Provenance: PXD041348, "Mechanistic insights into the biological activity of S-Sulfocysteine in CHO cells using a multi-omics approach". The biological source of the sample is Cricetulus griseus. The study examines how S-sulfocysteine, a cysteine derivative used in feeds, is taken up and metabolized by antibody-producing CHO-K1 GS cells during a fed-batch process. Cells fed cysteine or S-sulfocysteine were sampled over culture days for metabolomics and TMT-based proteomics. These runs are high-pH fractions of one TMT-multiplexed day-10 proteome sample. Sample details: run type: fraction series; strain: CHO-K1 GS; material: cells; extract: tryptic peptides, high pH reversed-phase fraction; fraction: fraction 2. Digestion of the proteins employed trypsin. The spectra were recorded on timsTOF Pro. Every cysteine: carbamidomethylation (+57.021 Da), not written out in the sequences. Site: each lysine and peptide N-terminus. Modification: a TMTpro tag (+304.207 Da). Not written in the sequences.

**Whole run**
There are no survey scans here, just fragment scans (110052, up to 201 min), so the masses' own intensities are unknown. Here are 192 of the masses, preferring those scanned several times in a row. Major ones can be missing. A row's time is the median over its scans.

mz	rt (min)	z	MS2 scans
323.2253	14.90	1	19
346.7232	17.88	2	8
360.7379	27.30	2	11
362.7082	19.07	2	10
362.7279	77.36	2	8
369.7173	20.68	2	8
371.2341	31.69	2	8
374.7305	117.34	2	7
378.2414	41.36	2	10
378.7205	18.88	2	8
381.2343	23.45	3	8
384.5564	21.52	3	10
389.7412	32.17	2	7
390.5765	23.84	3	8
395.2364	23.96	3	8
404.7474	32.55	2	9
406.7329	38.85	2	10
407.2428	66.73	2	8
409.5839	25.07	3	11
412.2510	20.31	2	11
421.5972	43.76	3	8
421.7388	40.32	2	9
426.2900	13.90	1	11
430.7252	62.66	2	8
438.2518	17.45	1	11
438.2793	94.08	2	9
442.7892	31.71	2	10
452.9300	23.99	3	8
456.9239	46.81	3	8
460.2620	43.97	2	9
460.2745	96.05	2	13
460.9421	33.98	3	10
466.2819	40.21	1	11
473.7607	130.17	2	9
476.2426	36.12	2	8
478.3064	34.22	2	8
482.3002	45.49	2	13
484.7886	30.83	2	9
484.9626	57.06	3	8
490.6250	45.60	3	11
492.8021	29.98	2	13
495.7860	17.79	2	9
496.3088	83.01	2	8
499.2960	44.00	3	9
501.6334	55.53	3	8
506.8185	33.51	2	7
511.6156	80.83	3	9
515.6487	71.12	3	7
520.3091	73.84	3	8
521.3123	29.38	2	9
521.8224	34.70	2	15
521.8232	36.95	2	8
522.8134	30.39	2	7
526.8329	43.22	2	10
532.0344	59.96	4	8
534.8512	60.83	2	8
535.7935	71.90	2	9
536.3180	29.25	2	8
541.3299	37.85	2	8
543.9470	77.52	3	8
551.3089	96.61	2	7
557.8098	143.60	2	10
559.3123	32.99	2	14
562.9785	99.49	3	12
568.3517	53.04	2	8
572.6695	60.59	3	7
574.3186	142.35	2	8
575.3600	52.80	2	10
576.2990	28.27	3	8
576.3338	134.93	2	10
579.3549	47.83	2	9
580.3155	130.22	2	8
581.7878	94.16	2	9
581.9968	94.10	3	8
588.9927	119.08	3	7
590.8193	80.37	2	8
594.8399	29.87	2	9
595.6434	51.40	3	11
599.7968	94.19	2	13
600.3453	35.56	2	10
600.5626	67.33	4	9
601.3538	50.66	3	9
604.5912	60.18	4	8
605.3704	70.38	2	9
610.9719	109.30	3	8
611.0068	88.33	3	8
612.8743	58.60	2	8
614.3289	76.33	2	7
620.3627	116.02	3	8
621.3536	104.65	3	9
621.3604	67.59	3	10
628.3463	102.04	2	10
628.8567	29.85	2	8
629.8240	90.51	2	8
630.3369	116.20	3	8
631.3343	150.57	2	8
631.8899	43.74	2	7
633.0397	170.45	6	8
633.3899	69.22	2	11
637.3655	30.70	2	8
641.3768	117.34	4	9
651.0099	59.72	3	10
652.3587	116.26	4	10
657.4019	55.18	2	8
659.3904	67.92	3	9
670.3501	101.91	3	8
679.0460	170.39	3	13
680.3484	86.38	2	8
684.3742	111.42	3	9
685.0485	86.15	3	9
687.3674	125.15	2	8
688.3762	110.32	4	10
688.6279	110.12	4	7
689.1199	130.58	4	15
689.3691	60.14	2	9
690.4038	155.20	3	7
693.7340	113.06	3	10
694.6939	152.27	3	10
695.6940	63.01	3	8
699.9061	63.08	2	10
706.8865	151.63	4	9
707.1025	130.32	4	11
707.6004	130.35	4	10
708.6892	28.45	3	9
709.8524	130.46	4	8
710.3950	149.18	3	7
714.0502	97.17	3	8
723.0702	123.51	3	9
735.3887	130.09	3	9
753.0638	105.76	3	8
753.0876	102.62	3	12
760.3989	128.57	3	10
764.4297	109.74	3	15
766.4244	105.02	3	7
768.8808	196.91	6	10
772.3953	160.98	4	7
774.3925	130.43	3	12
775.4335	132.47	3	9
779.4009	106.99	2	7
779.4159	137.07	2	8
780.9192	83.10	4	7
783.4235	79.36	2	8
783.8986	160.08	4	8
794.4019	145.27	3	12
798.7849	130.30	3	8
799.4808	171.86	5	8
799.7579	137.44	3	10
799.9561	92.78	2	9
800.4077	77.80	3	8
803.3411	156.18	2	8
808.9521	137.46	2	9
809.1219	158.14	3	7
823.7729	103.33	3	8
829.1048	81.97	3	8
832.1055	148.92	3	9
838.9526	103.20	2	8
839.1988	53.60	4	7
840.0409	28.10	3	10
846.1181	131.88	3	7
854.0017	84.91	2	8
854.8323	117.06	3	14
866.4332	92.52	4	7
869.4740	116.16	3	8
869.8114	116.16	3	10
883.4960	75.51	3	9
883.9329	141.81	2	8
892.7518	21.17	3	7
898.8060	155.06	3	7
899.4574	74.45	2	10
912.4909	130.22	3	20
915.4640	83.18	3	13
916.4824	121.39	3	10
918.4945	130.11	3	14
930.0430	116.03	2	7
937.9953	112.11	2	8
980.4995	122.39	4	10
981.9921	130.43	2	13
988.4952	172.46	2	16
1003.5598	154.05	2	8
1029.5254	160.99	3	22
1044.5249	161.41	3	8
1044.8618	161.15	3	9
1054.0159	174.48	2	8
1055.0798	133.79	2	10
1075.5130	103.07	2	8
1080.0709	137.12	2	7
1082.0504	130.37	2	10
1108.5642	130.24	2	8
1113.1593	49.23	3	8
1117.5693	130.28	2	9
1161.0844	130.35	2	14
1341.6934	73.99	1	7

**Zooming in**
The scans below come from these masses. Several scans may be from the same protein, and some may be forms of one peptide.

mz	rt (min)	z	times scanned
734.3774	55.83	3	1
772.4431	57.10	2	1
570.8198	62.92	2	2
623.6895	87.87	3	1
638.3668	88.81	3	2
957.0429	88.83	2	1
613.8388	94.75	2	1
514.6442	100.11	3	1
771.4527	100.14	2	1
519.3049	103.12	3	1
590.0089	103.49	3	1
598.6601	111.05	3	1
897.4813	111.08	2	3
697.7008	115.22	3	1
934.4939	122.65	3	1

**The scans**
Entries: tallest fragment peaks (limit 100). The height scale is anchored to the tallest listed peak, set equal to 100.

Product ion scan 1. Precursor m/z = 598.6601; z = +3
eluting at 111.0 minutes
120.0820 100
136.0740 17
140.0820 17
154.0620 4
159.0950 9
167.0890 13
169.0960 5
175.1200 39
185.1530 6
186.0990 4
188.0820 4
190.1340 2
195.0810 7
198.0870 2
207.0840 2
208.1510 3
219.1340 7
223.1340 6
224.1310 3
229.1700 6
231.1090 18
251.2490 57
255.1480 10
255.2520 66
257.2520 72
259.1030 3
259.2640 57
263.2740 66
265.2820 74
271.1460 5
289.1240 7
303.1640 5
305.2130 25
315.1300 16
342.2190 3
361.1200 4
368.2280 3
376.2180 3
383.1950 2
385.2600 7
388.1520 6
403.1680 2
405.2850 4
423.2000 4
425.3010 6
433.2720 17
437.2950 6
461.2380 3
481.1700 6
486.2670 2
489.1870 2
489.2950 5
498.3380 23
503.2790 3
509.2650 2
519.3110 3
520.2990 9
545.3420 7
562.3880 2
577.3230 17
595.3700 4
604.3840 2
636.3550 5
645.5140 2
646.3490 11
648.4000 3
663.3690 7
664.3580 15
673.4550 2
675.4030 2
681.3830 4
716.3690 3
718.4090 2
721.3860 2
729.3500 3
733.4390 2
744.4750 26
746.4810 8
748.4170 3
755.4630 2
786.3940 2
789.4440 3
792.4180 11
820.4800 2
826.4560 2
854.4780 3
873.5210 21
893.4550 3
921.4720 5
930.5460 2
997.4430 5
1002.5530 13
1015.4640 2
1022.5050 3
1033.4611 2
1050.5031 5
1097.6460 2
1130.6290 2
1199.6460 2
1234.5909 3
Best candidate: QSGSQEEFVLLPR - 99%
Peak labels: 120.0820 immonium F | 175.1200 y1+ | 255.1480 y2-NH3+ | 305.2130 intact tag | 368.2280 y3-NH3+ | 385.2600 y3+ | 405.2850 a1+ | 433.2720 b1+ | 498.3380 y4+ | 503.2790 b2-NH3+ | 520.2990 b2+ | 577.3230 b3+ | 646.3490 b4-H2O+ | 664.3580 b4+ | 744.4750 y6+ | 792.4180 b5+ | 873.5210 y7+ | 921.4720 b6+ | 1002.5530 y8+ | 1022.5050 a7+ | 1033.4611 b7-NH3+ | 1050.5031 b7+ | 1130.6290 y9+ | 1199.6460 y10-H2O+

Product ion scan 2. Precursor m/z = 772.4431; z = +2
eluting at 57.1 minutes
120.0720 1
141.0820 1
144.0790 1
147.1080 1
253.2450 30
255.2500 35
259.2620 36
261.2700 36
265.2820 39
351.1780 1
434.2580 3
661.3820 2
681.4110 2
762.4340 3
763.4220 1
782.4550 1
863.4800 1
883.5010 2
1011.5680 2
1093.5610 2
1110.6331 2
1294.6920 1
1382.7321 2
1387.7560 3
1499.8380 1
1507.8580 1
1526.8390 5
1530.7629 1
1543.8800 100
Best candidate: EVQTTTEK - 90%
Peak labels: 434.2580 b1+ | 661.3820 b3+ | 681.4110 y3+ | 762.4340 b4+ | 782.4550 y4+ | 863.4800 b5+ | 883.5010 y5+ | 1011.5680 y6+ | 1093.5610 b7+ | 1110.6331 y7+ | 1543.8800 p+

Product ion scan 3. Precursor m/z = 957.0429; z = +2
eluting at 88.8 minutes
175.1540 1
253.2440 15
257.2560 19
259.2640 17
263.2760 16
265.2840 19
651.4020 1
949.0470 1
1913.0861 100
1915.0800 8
Best candidate: EALSSATVQAAEK - 60%
Peak labels: 651.4020 y3+ | 1913.0861 p+

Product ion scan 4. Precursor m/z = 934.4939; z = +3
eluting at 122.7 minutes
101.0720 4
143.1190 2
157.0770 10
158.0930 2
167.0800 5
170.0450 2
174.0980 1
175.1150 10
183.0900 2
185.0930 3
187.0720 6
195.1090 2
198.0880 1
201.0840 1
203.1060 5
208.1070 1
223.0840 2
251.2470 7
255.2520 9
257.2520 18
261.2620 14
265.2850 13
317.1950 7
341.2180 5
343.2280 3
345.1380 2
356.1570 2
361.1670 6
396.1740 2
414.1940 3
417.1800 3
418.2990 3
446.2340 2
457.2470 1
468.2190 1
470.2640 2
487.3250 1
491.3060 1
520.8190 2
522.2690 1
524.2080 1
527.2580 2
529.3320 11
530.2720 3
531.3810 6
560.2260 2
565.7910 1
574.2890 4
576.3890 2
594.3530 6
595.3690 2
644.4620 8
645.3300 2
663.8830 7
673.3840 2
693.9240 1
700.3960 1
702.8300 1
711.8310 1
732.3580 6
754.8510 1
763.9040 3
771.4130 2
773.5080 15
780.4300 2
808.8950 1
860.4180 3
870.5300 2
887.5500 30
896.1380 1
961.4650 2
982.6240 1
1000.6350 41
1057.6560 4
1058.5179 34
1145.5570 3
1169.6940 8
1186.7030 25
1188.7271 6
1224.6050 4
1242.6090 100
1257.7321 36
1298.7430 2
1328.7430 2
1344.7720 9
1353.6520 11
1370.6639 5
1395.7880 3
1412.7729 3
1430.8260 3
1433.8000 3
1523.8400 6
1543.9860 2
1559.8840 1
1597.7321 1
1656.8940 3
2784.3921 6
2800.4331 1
Best candidate: ILLENLGEASSQPSPTQSAQEAAR - 99%
Peak labels: 101.0720 immonium Q | 158.0930 y1-NH3+ | 167.0800 int. PS-H2O | 185.0930 int. PS | 187.0720 int. GE | 317.1950 y3+ | 345.1380 int. GEAS | 414.1940 int. ENLG | 418.2990 b1+ | 446.2340 y4+ | 531.3810 b2+ | 574.2890 y5+ | 644.4620 b3+ | 645.3300 y6+ | 732.3580 y7+ | 773.5080 b4+ | 860.4180 y8+ | 870.5300 b5-NH3+ | 887.5500 b5+ | 961.4650 y9+ | 982.6240 b6-H2O+ | 1000.6350 b6+ | 1057.6560 b7+ | 1058.5179 y10+ | 1145.5570 y11+ | 1186.7030 b8+ | 1224.6050 y12-H2O+ | 1242.6090 y12+ | 1257.7321 b9+ | 1344.7720 b10+ | 1353.6520 y13-NH3+ | 1370.6639 y13+ | 1597.7321 y16-H2O+ | 1656.8940 b13+

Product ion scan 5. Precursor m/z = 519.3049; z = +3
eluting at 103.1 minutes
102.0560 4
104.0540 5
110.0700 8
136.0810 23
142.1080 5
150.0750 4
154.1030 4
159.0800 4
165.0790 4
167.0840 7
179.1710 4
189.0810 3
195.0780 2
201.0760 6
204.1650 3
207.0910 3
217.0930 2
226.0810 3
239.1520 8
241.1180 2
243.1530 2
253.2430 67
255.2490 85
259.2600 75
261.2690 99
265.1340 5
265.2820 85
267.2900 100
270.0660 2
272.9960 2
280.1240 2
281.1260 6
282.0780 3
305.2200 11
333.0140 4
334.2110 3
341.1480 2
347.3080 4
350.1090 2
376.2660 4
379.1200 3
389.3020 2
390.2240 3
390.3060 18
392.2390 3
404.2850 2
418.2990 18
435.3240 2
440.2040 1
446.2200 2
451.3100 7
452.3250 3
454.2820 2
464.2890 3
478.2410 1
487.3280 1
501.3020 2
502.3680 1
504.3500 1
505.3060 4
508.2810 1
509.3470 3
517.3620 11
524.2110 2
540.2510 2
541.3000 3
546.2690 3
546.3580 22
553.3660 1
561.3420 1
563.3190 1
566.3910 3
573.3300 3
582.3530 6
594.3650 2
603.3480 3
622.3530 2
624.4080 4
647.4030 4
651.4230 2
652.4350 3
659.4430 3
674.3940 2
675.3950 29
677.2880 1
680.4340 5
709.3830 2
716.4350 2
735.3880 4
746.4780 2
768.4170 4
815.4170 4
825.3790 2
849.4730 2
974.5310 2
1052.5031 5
Best candidate: IQEIGEMK - 90%
Peak labels: 104.0540 immonium M | 390.3060 a1+ | 418.2990 b1+ | 451.3100 y1+ | 546.3580 b2+ | 582.3530 y2+ | 647.4030 a3+ | 675.3950 b3+ | 768.4170 y4+ | 974.5310 b6+

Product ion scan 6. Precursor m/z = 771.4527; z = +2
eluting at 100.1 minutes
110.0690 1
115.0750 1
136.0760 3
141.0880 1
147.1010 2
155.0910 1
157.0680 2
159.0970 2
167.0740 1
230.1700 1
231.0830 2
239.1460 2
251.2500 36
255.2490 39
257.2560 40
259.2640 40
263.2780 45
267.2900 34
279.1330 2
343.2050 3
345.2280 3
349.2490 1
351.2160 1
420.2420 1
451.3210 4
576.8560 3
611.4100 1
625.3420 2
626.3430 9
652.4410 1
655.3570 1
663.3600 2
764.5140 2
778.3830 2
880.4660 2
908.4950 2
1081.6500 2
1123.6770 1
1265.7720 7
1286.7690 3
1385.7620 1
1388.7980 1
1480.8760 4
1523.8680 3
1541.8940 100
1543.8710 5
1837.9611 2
Best candidate: DGSVDISLK - 90%
Peak labels: 420.2420 b1+ | 451.3210 y1+ | 663.3600 b4+ | 764.5140 y4+ | 778.3830 b5+ | 1541.8940 p+

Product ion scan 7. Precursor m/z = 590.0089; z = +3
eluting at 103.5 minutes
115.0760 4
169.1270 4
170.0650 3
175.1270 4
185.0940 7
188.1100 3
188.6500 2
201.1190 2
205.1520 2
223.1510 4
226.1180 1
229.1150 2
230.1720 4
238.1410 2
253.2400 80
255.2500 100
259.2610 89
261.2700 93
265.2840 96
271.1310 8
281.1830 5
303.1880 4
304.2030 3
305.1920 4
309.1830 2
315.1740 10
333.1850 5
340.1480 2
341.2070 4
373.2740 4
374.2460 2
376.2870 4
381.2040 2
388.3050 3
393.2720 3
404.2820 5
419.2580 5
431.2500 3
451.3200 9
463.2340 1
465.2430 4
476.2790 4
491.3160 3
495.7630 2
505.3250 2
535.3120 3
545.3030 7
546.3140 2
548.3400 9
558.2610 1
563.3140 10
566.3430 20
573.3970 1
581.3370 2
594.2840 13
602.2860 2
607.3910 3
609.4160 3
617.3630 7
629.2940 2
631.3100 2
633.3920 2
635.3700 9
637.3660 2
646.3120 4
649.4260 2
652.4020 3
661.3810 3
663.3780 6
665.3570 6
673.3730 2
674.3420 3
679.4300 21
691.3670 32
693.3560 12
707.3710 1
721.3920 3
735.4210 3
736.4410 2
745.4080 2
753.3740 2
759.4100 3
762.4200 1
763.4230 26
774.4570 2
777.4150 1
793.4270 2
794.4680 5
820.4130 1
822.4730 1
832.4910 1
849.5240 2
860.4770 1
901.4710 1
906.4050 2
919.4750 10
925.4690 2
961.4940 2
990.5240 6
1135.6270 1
Best candidate: NGSQIDAVLDK - 99%
Peak labels: 419.2580 b1+ | 451.3200 y1+ | 476.2790 b2+ | 535.3120 a3+ | 545.3030 b3-H2O+ | 548.3400 y2-H2O+ | 563.3140 b3+ | 566.3430 y2+ | 663.3780 a4+ | 674.3420 b4-NH3+ | 679.4300 y3+ | 691.3670 b4+ | 849.5240 y5+ | 901.4710 b6-H2O+ | 919.4750 b6+ | 990.5240 b7+

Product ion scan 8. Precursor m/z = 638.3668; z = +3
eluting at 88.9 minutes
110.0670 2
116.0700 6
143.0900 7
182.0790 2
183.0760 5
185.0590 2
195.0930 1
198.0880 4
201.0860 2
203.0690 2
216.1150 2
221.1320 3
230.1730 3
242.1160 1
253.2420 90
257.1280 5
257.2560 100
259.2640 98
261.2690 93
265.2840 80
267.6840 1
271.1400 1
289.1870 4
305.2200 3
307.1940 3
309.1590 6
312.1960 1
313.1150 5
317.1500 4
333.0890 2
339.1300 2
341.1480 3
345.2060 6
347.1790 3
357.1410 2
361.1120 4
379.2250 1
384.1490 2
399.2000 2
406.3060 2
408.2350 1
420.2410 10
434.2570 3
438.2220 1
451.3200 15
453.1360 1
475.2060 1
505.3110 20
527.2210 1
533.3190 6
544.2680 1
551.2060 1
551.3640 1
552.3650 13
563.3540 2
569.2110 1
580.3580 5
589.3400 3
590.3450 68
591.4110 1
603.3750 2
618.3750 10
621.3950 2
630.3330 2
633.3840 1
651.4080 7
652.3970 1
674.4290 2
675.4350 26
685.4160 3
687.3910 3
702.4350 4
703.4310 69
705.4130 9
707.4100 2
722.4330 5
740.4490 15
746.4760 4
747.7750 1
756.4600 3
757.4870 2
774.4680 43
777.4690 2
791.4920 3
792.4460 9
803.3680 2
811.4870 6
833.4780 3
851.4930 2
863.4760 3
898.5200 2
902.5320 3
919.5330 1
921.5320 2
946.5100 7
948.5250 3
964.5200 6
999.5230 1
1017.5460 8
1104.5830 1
Best candidate: EALSSATVQAAEK - 90%
Peak labels: 434.2570 b1+ | 451.3200 y1+ | 580.3580 y2+ | 618.3750 b3+ | 633.3840 y3-H2O+ | 651.4080 y3+ | 687.3910 b4-H2O+ | 705.4130 b4+ | 722.4330 y4+ | 792.4460 b5+ | 833.4780 y5-NH3+ | 863.4760 b6+ | 946.5100 b7-H2O+ | 964.5200 b7+
Looks chimeric with: DLGLAQDSATSTK, 3+, precursor 639.03. Ions: 552.3650 y2+ | 590.3450 b3+ | 703.4310 b4+ | 740.4490 y4+ | 774.4680 b5+ | 811.4870 y5+ | 898.5200 y6+ | 1017.5460 b7+ | 1104.5830 b8+

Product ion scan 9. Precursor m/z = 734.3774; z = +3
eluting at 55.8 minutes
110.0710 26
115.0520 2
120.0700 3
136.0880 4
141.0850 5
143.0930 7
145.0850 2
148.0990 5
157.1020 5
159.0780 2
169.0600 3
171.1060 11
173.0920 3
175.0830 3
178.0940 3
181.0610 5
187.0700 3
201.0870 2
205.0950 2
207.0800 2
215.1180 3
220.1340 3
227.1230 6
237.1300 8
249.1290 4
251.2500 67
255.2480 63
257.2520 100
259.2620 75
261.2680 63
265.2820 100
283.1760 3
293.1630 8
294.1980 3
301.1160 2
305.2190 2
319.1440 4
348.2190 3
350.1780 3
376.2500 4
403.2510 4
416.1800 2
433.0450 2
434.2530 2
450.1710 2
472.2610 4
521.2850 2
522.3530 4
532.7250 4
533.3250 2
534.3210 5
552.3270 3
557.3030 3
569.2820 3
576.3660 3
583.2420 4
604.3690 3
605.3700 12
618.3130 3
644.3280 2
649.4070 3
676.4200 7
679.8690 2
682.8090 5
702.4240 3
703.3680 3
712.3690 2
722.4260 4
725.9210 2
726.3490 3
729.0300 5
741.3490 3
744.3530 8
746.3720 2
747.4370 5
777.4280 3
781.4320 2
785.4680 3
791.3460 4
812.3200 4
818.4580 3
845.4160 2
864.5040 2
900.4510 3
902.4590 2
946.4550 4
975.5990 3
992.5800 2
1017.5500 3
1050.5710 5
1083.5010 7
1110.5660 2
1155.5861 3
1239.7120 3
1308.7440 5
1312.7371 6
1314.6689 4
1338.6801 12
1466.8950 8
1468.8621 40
Best candidate: EVAVTQDAHTTQDASPAR - 90%
Peak labels: 110.0710 immonium H | 434.2530 b1+ | 533.3250 b2+ | 576.3660 a3+ | 604.3690 b3+ | 726.3490 y7-H2O+ | 741.3490 y14-NH3++ | 744.3530 y7+ | 845.4160 y8+ | 946.4550 y9+ | 1083.5010 y10+ | 1338.6801 b10-H2O+

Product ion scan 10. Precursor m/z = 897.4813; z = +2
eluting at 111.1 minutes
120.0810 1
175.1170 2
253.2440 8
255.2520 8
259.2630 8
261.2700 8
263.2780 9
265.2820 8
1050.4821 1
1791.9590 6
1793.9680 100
Best candidate: QSGSQEEFVLLPR - 60%
Peak labels: 120.0810 immonium F | 175.1170 y1+ | 1050.4821 b7+ | 1793.9680 p+

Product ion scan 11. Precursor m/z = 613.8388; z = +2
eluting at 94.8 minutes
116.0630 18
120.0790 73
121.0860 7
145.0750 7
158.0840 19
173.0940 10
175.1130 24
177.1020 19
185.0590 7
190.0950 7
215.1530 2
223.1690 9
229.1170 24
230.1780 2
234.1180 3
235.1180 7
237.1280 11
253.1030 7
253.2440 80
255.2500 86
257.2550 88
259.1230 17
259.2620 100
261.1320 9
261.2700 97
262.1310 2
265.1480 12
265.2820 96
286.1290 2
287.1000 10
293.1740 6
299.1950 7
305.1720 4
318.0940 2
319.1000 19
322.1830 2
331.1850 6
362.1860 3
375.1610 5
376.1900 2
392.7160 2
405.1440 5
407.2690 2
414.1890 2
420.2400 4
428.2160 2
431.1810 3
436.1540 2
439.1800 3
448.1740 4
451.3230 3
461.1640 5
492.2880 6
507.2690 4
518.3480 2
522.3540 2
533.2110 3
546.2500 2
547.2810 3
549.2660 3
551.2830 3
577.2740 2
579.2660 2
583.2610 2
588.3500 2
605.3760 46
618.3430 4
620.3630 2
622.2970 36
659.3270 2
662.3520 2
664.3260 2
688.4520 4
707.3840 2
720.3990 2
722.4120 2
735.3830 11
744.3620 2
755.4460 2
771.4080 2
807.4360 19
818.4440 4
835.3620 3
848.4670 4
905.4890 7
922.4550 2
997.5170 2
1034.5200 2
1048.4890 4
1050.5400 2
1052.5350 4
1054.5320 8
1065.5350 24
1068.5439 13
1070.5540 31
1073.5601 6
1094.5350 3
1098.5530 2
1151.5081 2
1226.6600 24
Best candidate: DSDIIGFR - 99%
Peak labels: 120.0790 immonium F | 322.1830 y2+ | 362.1860 y3-NH3+ | 420.2400 b1+ | 492.2880 y4+ | 507.2690 b2+ | 588.3500 y5-NH3+ | 605.3760 y5+ | 622.2970 b3+ | 707.3840 a4+ | 720.3990 y6+ | 735.3830 b4+ | 807.4360 y7+ | 848.4670 b5+ | 905.4890 b6+ | 1226.6600 p+

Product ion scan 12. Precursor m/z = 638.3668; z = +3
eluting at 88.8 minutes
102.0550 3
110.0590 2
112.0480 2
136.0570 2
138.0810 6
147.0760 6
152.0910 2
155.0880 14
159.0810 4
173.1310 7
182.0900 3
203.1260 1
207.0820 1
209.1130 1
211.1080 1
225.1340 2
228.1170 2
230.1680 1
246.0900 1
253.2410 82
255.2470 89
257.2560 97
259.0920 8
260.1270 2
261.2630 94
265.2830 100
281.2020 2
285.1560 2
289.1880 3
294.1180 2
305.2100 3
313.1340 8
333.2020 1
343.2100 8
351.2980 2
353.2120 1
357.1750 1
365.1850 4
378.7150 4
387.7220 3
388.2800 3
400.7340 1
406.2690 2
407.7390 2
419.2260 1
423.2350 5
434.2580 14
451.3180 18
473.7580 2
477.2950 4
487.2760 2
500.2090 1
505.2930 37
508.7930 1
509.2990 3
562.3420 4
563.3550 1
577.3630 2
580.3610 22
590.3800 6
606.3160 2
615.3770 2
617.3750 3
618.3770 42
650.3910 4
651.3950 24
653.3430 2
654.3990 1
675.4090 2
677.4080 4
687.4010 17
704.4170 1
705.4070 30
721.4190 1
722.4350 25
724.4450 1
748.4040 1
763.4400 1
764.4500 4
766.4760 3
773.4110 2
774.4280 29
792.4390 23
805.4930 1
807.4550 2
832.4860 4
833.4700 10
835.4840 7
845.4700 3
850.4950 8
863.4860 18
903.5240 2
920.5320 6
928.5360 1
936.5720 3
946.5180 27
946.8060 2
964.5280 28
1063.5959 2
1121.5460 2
The same precursor as scan 8 and at about the same time. The peaks in common include scan 8's b4+, b5+, b6+, b7+, y1+, y2+, y3+ and y4+.
Best candidate: EALSSATVQAAEK - 99%
Peak labels: 102.0550 immonium E | 353.2120 y4-NH3++ | 434.2580 b1+ | 451.3180 y1+ | 477.2950 a2+ | 487.2760 b2-H2O+ | 505.2930 b2+ | 580.3610 y2+ | 590.3800 a3+ | 618.3770 b3+ | 651.3950 y3+ | 687.4010 b4-H2O+ | 704.4170 y4-H2O+ | 705.4070 b4+ | 722.4350 y4+ | 764.4500 a5+ | 774.4280 b5-H2O+ | 792.4390 b5+ | 832.4860 y5-H2O+ | 833.4700 y5-NH3+ | 835.4840 a6+ | 845.4700 b6-H2O+ | 850.4950 y5+ | 863.4860 b6+ | 946.5180 b7-H2O+ | 964.5280 b7+ | 1063.5959 b8+

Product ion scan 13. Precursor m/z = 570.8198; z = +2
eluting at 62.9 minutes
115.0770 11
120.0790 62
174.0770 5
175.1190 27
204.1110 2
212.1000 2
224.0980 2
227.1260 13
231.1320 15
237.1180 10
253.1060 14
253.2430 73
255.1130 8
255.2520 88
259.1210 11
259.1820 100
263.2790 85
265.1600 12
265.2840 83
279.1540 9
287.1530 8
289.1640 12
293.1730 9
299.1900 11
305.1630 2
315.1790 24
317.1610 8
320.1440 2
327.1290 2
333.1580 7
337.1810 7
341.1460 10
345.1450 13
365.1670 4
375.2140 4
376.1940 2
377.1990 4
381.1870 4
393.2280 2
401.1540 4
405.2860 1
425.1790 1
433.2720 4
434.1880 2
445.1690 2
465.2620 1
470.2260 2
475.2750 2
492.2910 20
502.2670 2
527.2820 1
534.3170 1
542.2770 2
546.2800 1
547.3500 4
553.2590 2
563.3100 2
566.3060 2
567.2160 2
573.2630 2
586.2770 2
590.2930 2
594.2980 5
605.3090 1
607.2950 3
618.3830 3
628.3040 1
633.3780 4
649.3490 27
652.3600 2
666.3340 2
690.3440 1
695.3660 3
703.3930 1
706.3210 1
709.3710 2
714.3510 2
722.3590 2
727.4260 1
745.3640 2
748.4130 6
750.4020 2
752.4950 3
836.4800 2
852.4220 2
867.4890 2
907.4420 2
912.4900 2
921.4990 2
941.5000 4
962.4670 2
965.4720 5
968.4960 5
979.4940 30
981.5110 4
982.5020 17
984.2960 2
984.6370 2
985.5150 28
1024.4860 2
Best candidate: QTDVFAR - 90%
Peak labels: 120.0790 immonium F | 175.1190 y1+ | 375.2140 y3-H2O+ | 376.1940 y3-NH3+ | 393.2280 y3+ | 433.2720 b1+ | 492.2910 y4+ | 534.3170 b2+ | 590.2930 y5-NH3+ | 649.3490 b3+ | 690.3440 y6-H2O+ | 748.4130 b4+

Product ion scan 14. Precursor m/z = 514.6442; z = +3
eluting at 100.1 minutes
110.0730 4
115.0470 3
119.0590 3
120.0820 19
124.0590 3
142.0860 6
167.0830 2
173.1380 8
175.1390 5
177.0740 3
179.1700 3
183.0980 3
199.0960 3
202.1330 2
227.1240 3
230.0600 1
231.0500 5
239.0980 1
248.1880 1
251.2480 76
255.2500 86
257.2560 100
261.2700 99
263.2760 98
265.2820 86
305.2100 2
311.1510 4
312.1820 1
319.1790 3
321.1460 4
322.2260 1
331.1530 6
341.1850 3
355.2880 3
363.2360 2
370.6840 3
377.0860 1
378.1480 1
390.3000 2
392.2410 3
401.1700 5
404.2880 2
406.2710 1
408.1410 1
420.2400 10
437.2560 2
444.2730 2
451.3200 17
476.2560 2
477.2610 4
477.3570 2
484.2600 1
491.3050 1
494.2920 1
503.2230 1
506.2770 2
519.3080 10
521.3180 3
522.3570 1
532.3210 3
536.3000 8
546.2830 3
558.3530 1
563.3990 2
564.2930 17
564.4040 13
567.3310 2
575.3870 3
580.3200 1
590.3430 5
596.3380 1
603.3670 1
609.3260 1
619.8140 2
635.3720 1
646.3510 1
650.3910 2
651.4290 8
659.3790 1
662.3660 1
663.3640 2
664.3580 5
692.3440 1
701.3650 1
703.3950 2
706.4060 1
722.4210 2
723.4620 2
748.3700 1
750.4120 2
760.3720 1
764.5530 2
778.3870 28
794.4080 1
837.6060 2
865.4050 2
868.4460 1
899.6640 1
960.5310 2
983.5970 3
Same neutral mass as scan 6, at another charge and at about the same time. Shared peaks include scan 6's b1+, b4+, b5+ and y1+.
Best candidate: DGSVDISLK - 90%
Peak labels: 392.2410 a1+ | 420.2400 b1+ | 451.3200 y1+ | 477.2610 b2+ | 536.3000 a3+ | 546.2830 b3-H2O+ | 564.2930 b3+ | 564.4040 y2+ | 651.4290 y3+ | 663.3640 b4+ | 760.3720 b5-H2O+ | 778.3870 b5+

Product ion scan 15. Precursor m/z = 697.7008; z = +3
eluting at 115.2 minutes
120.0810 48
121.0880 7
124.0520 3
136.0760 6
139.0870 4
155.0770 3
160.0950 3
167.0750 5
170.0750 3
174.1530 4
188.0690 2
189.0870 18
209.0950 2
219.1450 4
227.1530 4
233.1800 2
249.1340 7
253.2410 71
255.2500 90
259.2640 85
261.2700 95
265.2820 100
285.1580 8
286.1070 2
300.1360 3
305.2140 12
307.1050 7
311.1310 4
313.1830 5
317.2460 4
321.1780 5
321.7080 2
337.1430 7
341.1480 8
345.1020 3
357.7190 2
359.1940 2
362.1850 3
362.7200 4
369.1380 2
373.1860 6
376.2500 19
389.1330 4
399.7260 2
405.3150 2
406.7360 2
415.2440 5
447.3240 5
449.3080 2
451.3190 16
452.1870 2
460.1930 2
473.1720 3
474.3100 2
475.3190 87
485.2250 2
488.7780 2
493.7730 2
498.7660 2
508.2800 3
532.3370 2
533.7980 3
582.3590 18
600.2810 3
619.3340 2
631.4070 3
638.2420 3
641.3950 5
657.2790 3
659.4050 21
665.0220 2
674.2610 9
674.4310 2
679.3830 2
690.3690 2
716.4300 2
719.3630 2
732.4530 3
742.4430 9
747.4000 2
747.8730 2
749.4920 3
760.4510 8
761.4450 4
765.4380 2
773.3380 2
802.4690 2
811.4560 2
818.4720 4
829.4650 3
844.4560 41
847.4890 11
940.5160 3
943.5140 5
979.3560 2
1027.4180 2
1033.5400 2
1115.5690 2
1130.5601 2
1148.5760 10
Best candidate: AVPSTSEGDVFDMK - 99%
Peak labels: 120.0810 immonium F | 305.2140 intact tag | 376.2500 b1+ | 447.3240 a2+ | 451.3190 y1+ | 475.3190 b2+ | 582.3590 y2+ | 631.4070 a4+ | 641.3950 b4-H2O+ | 659.4050 b4+ | 679.3830 y3-H2O+ | 732.4530 a5+ | 742.4430 b5-H2O+ | 760.4510 b5+ | 829.4650 b6-H2O+ | 844.4560 y4+ | 847.4890 b6+ | 943.5140 y5+ | 1033.5400 b8+ | 1115.5690 y7+ | 1130.5601 b9-H2O+ | 1148.5760 b9+

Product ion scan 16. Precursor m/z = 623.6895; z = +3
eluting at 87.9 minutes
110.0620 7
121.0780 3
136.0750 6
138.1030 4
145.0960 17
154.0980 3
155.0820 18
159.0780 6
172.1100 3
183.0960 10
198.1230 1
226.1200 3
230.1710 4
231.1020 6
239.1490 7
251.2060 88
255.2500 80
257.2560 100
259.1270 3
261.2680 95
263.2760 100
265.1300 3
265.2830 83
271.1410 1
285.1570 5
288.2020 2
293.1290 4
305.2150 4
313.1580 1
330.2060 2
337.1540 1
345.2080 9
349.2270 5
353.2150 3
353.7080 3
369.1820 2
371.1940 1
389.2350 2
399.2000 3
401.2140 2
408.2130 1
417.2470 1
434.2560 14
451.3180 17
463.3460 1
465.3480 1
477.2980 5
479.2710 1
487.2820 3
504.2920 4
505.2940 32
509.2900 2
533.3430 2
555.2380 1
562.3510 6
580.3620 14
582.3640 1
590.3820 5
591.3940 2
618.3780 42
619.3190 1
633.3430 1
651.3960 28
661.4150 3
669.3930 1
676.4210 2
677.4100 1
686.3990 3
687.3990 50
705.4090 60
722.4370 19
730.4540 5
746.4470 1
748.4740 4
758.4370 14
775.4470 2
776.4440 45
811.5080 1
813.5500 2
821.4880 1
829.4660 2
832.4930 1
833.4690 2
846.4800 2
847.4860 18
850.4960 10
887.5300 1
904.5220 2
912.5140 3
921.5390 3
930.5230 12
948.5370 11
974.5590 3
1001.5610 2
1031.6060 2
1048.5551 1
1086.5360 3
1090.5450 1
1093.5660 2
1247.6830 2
Best candidate: EALSAATAQAAEK - 99%
Peak labels: 271.1410 int. AQA | 305.2150 intact tag | 434.2560 b1+ | 451.3180 y1+ | 477.2980 a2+ | 479.2710 y12+++ | 487.2820 b2-H2O+ | 505.2940 b2+ | 562.3510 y2-H2O+ | 580.3620 y2+ | 590.3820 a3+ | 618.3780 b3+ | 651.3960 y3+ | 687.3990 b4-H2O+ | 705.4090 b4+ | 722.4370 y4+ | 758.4370 b5-H2O+ | 776.4440 b5+ | 829.4660 b6-H2O+ | 832.4930 y5-H2O+ | 833.4690 y5-NH3+ | 847.4860 b6+ | 850.4960 y5+ | 921.5390 y6+ | 930.5230 b7-H2O+ | 948.5370 b7+ | 1001.5610 b8-H2O+

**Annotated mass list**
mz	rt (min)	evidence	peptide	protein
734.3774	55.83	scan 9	EVAVTQDAHTTQDASPAR	Vacuolar protein sorting 13C (A0A8C2M076)
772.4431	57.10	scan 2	EVQTTTEK	Vacuolar protein sorting 13C (A0A8C2M076)
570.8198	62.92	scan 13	QTDVFAR	Vacuolar protein sorting 13C (A0A8C2M076)
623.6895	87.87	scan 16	EALSAATAQAAEK	Vacuolar protein sorting 13C (A0A8C2M076)
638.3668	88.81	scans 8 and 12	EALSSATVQAAEK	Vacuolar protein sorting 13C (A0A8C2M076)
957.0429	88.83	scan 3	EALSSATVQAAEK (uncertain)	Vacuolar protein sorting 13C (A0A8C2M076), if the peptide is right
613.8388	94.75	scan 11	DSDIIGFR	Vacuolar protein sorting 13C (A0A8C2M076)
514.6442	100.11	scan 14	DGSVDISLK	Vacuolar protein sorting 13C (A0A8C2M076)
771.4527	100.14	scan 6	DGSVDISLK	Vacuolar protein sorting 13C (A0A8C2M076)
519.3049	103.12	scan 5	IQEIGEMK	Vacuolar protein sorting 13C (A0A8C2M076)
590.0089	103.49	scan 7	NGSQIDAVLDK	Vacuolar protein sorting 13C (A0A8C2M076)
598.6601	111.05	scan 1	QSGSQEEFVLLPR	Vacuolar protein sorting 13C (A0A8C2M076)
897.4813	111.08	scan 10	QSGSQEEFVLLPR (uncertain)	Vacuolar protein sorting 13C (A0A8C2M076), if the peptide is right
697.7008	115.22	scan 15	AVPSTSEGDVFDMK	Vacuolar protein sorting 13C (A0A8C2M076)
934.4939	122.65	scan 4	ILLENLGEASSQPSPTQSAQEAAR	Vacuolar protein sorting 13C (A0A8C2M076)

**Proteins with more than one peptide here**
- Scans 1, 2, 4, 5, 6, 7, 8, 9, 11, 12, 13, 14, 15 and 16: 12 peptides of Vacuolar protein sorting 13C (A0A8C2M076). These scans cover residues 1050-1057, 1072-1079, 1206-1218, 1379-1386, 1390-1407, 1580-1593, 1630-1636, 1720-1732, 1874-1897, 1974-1982, 2025-2035 and 2981-2993 of its 3742 residues. Scans 3 and 10 may belong here too.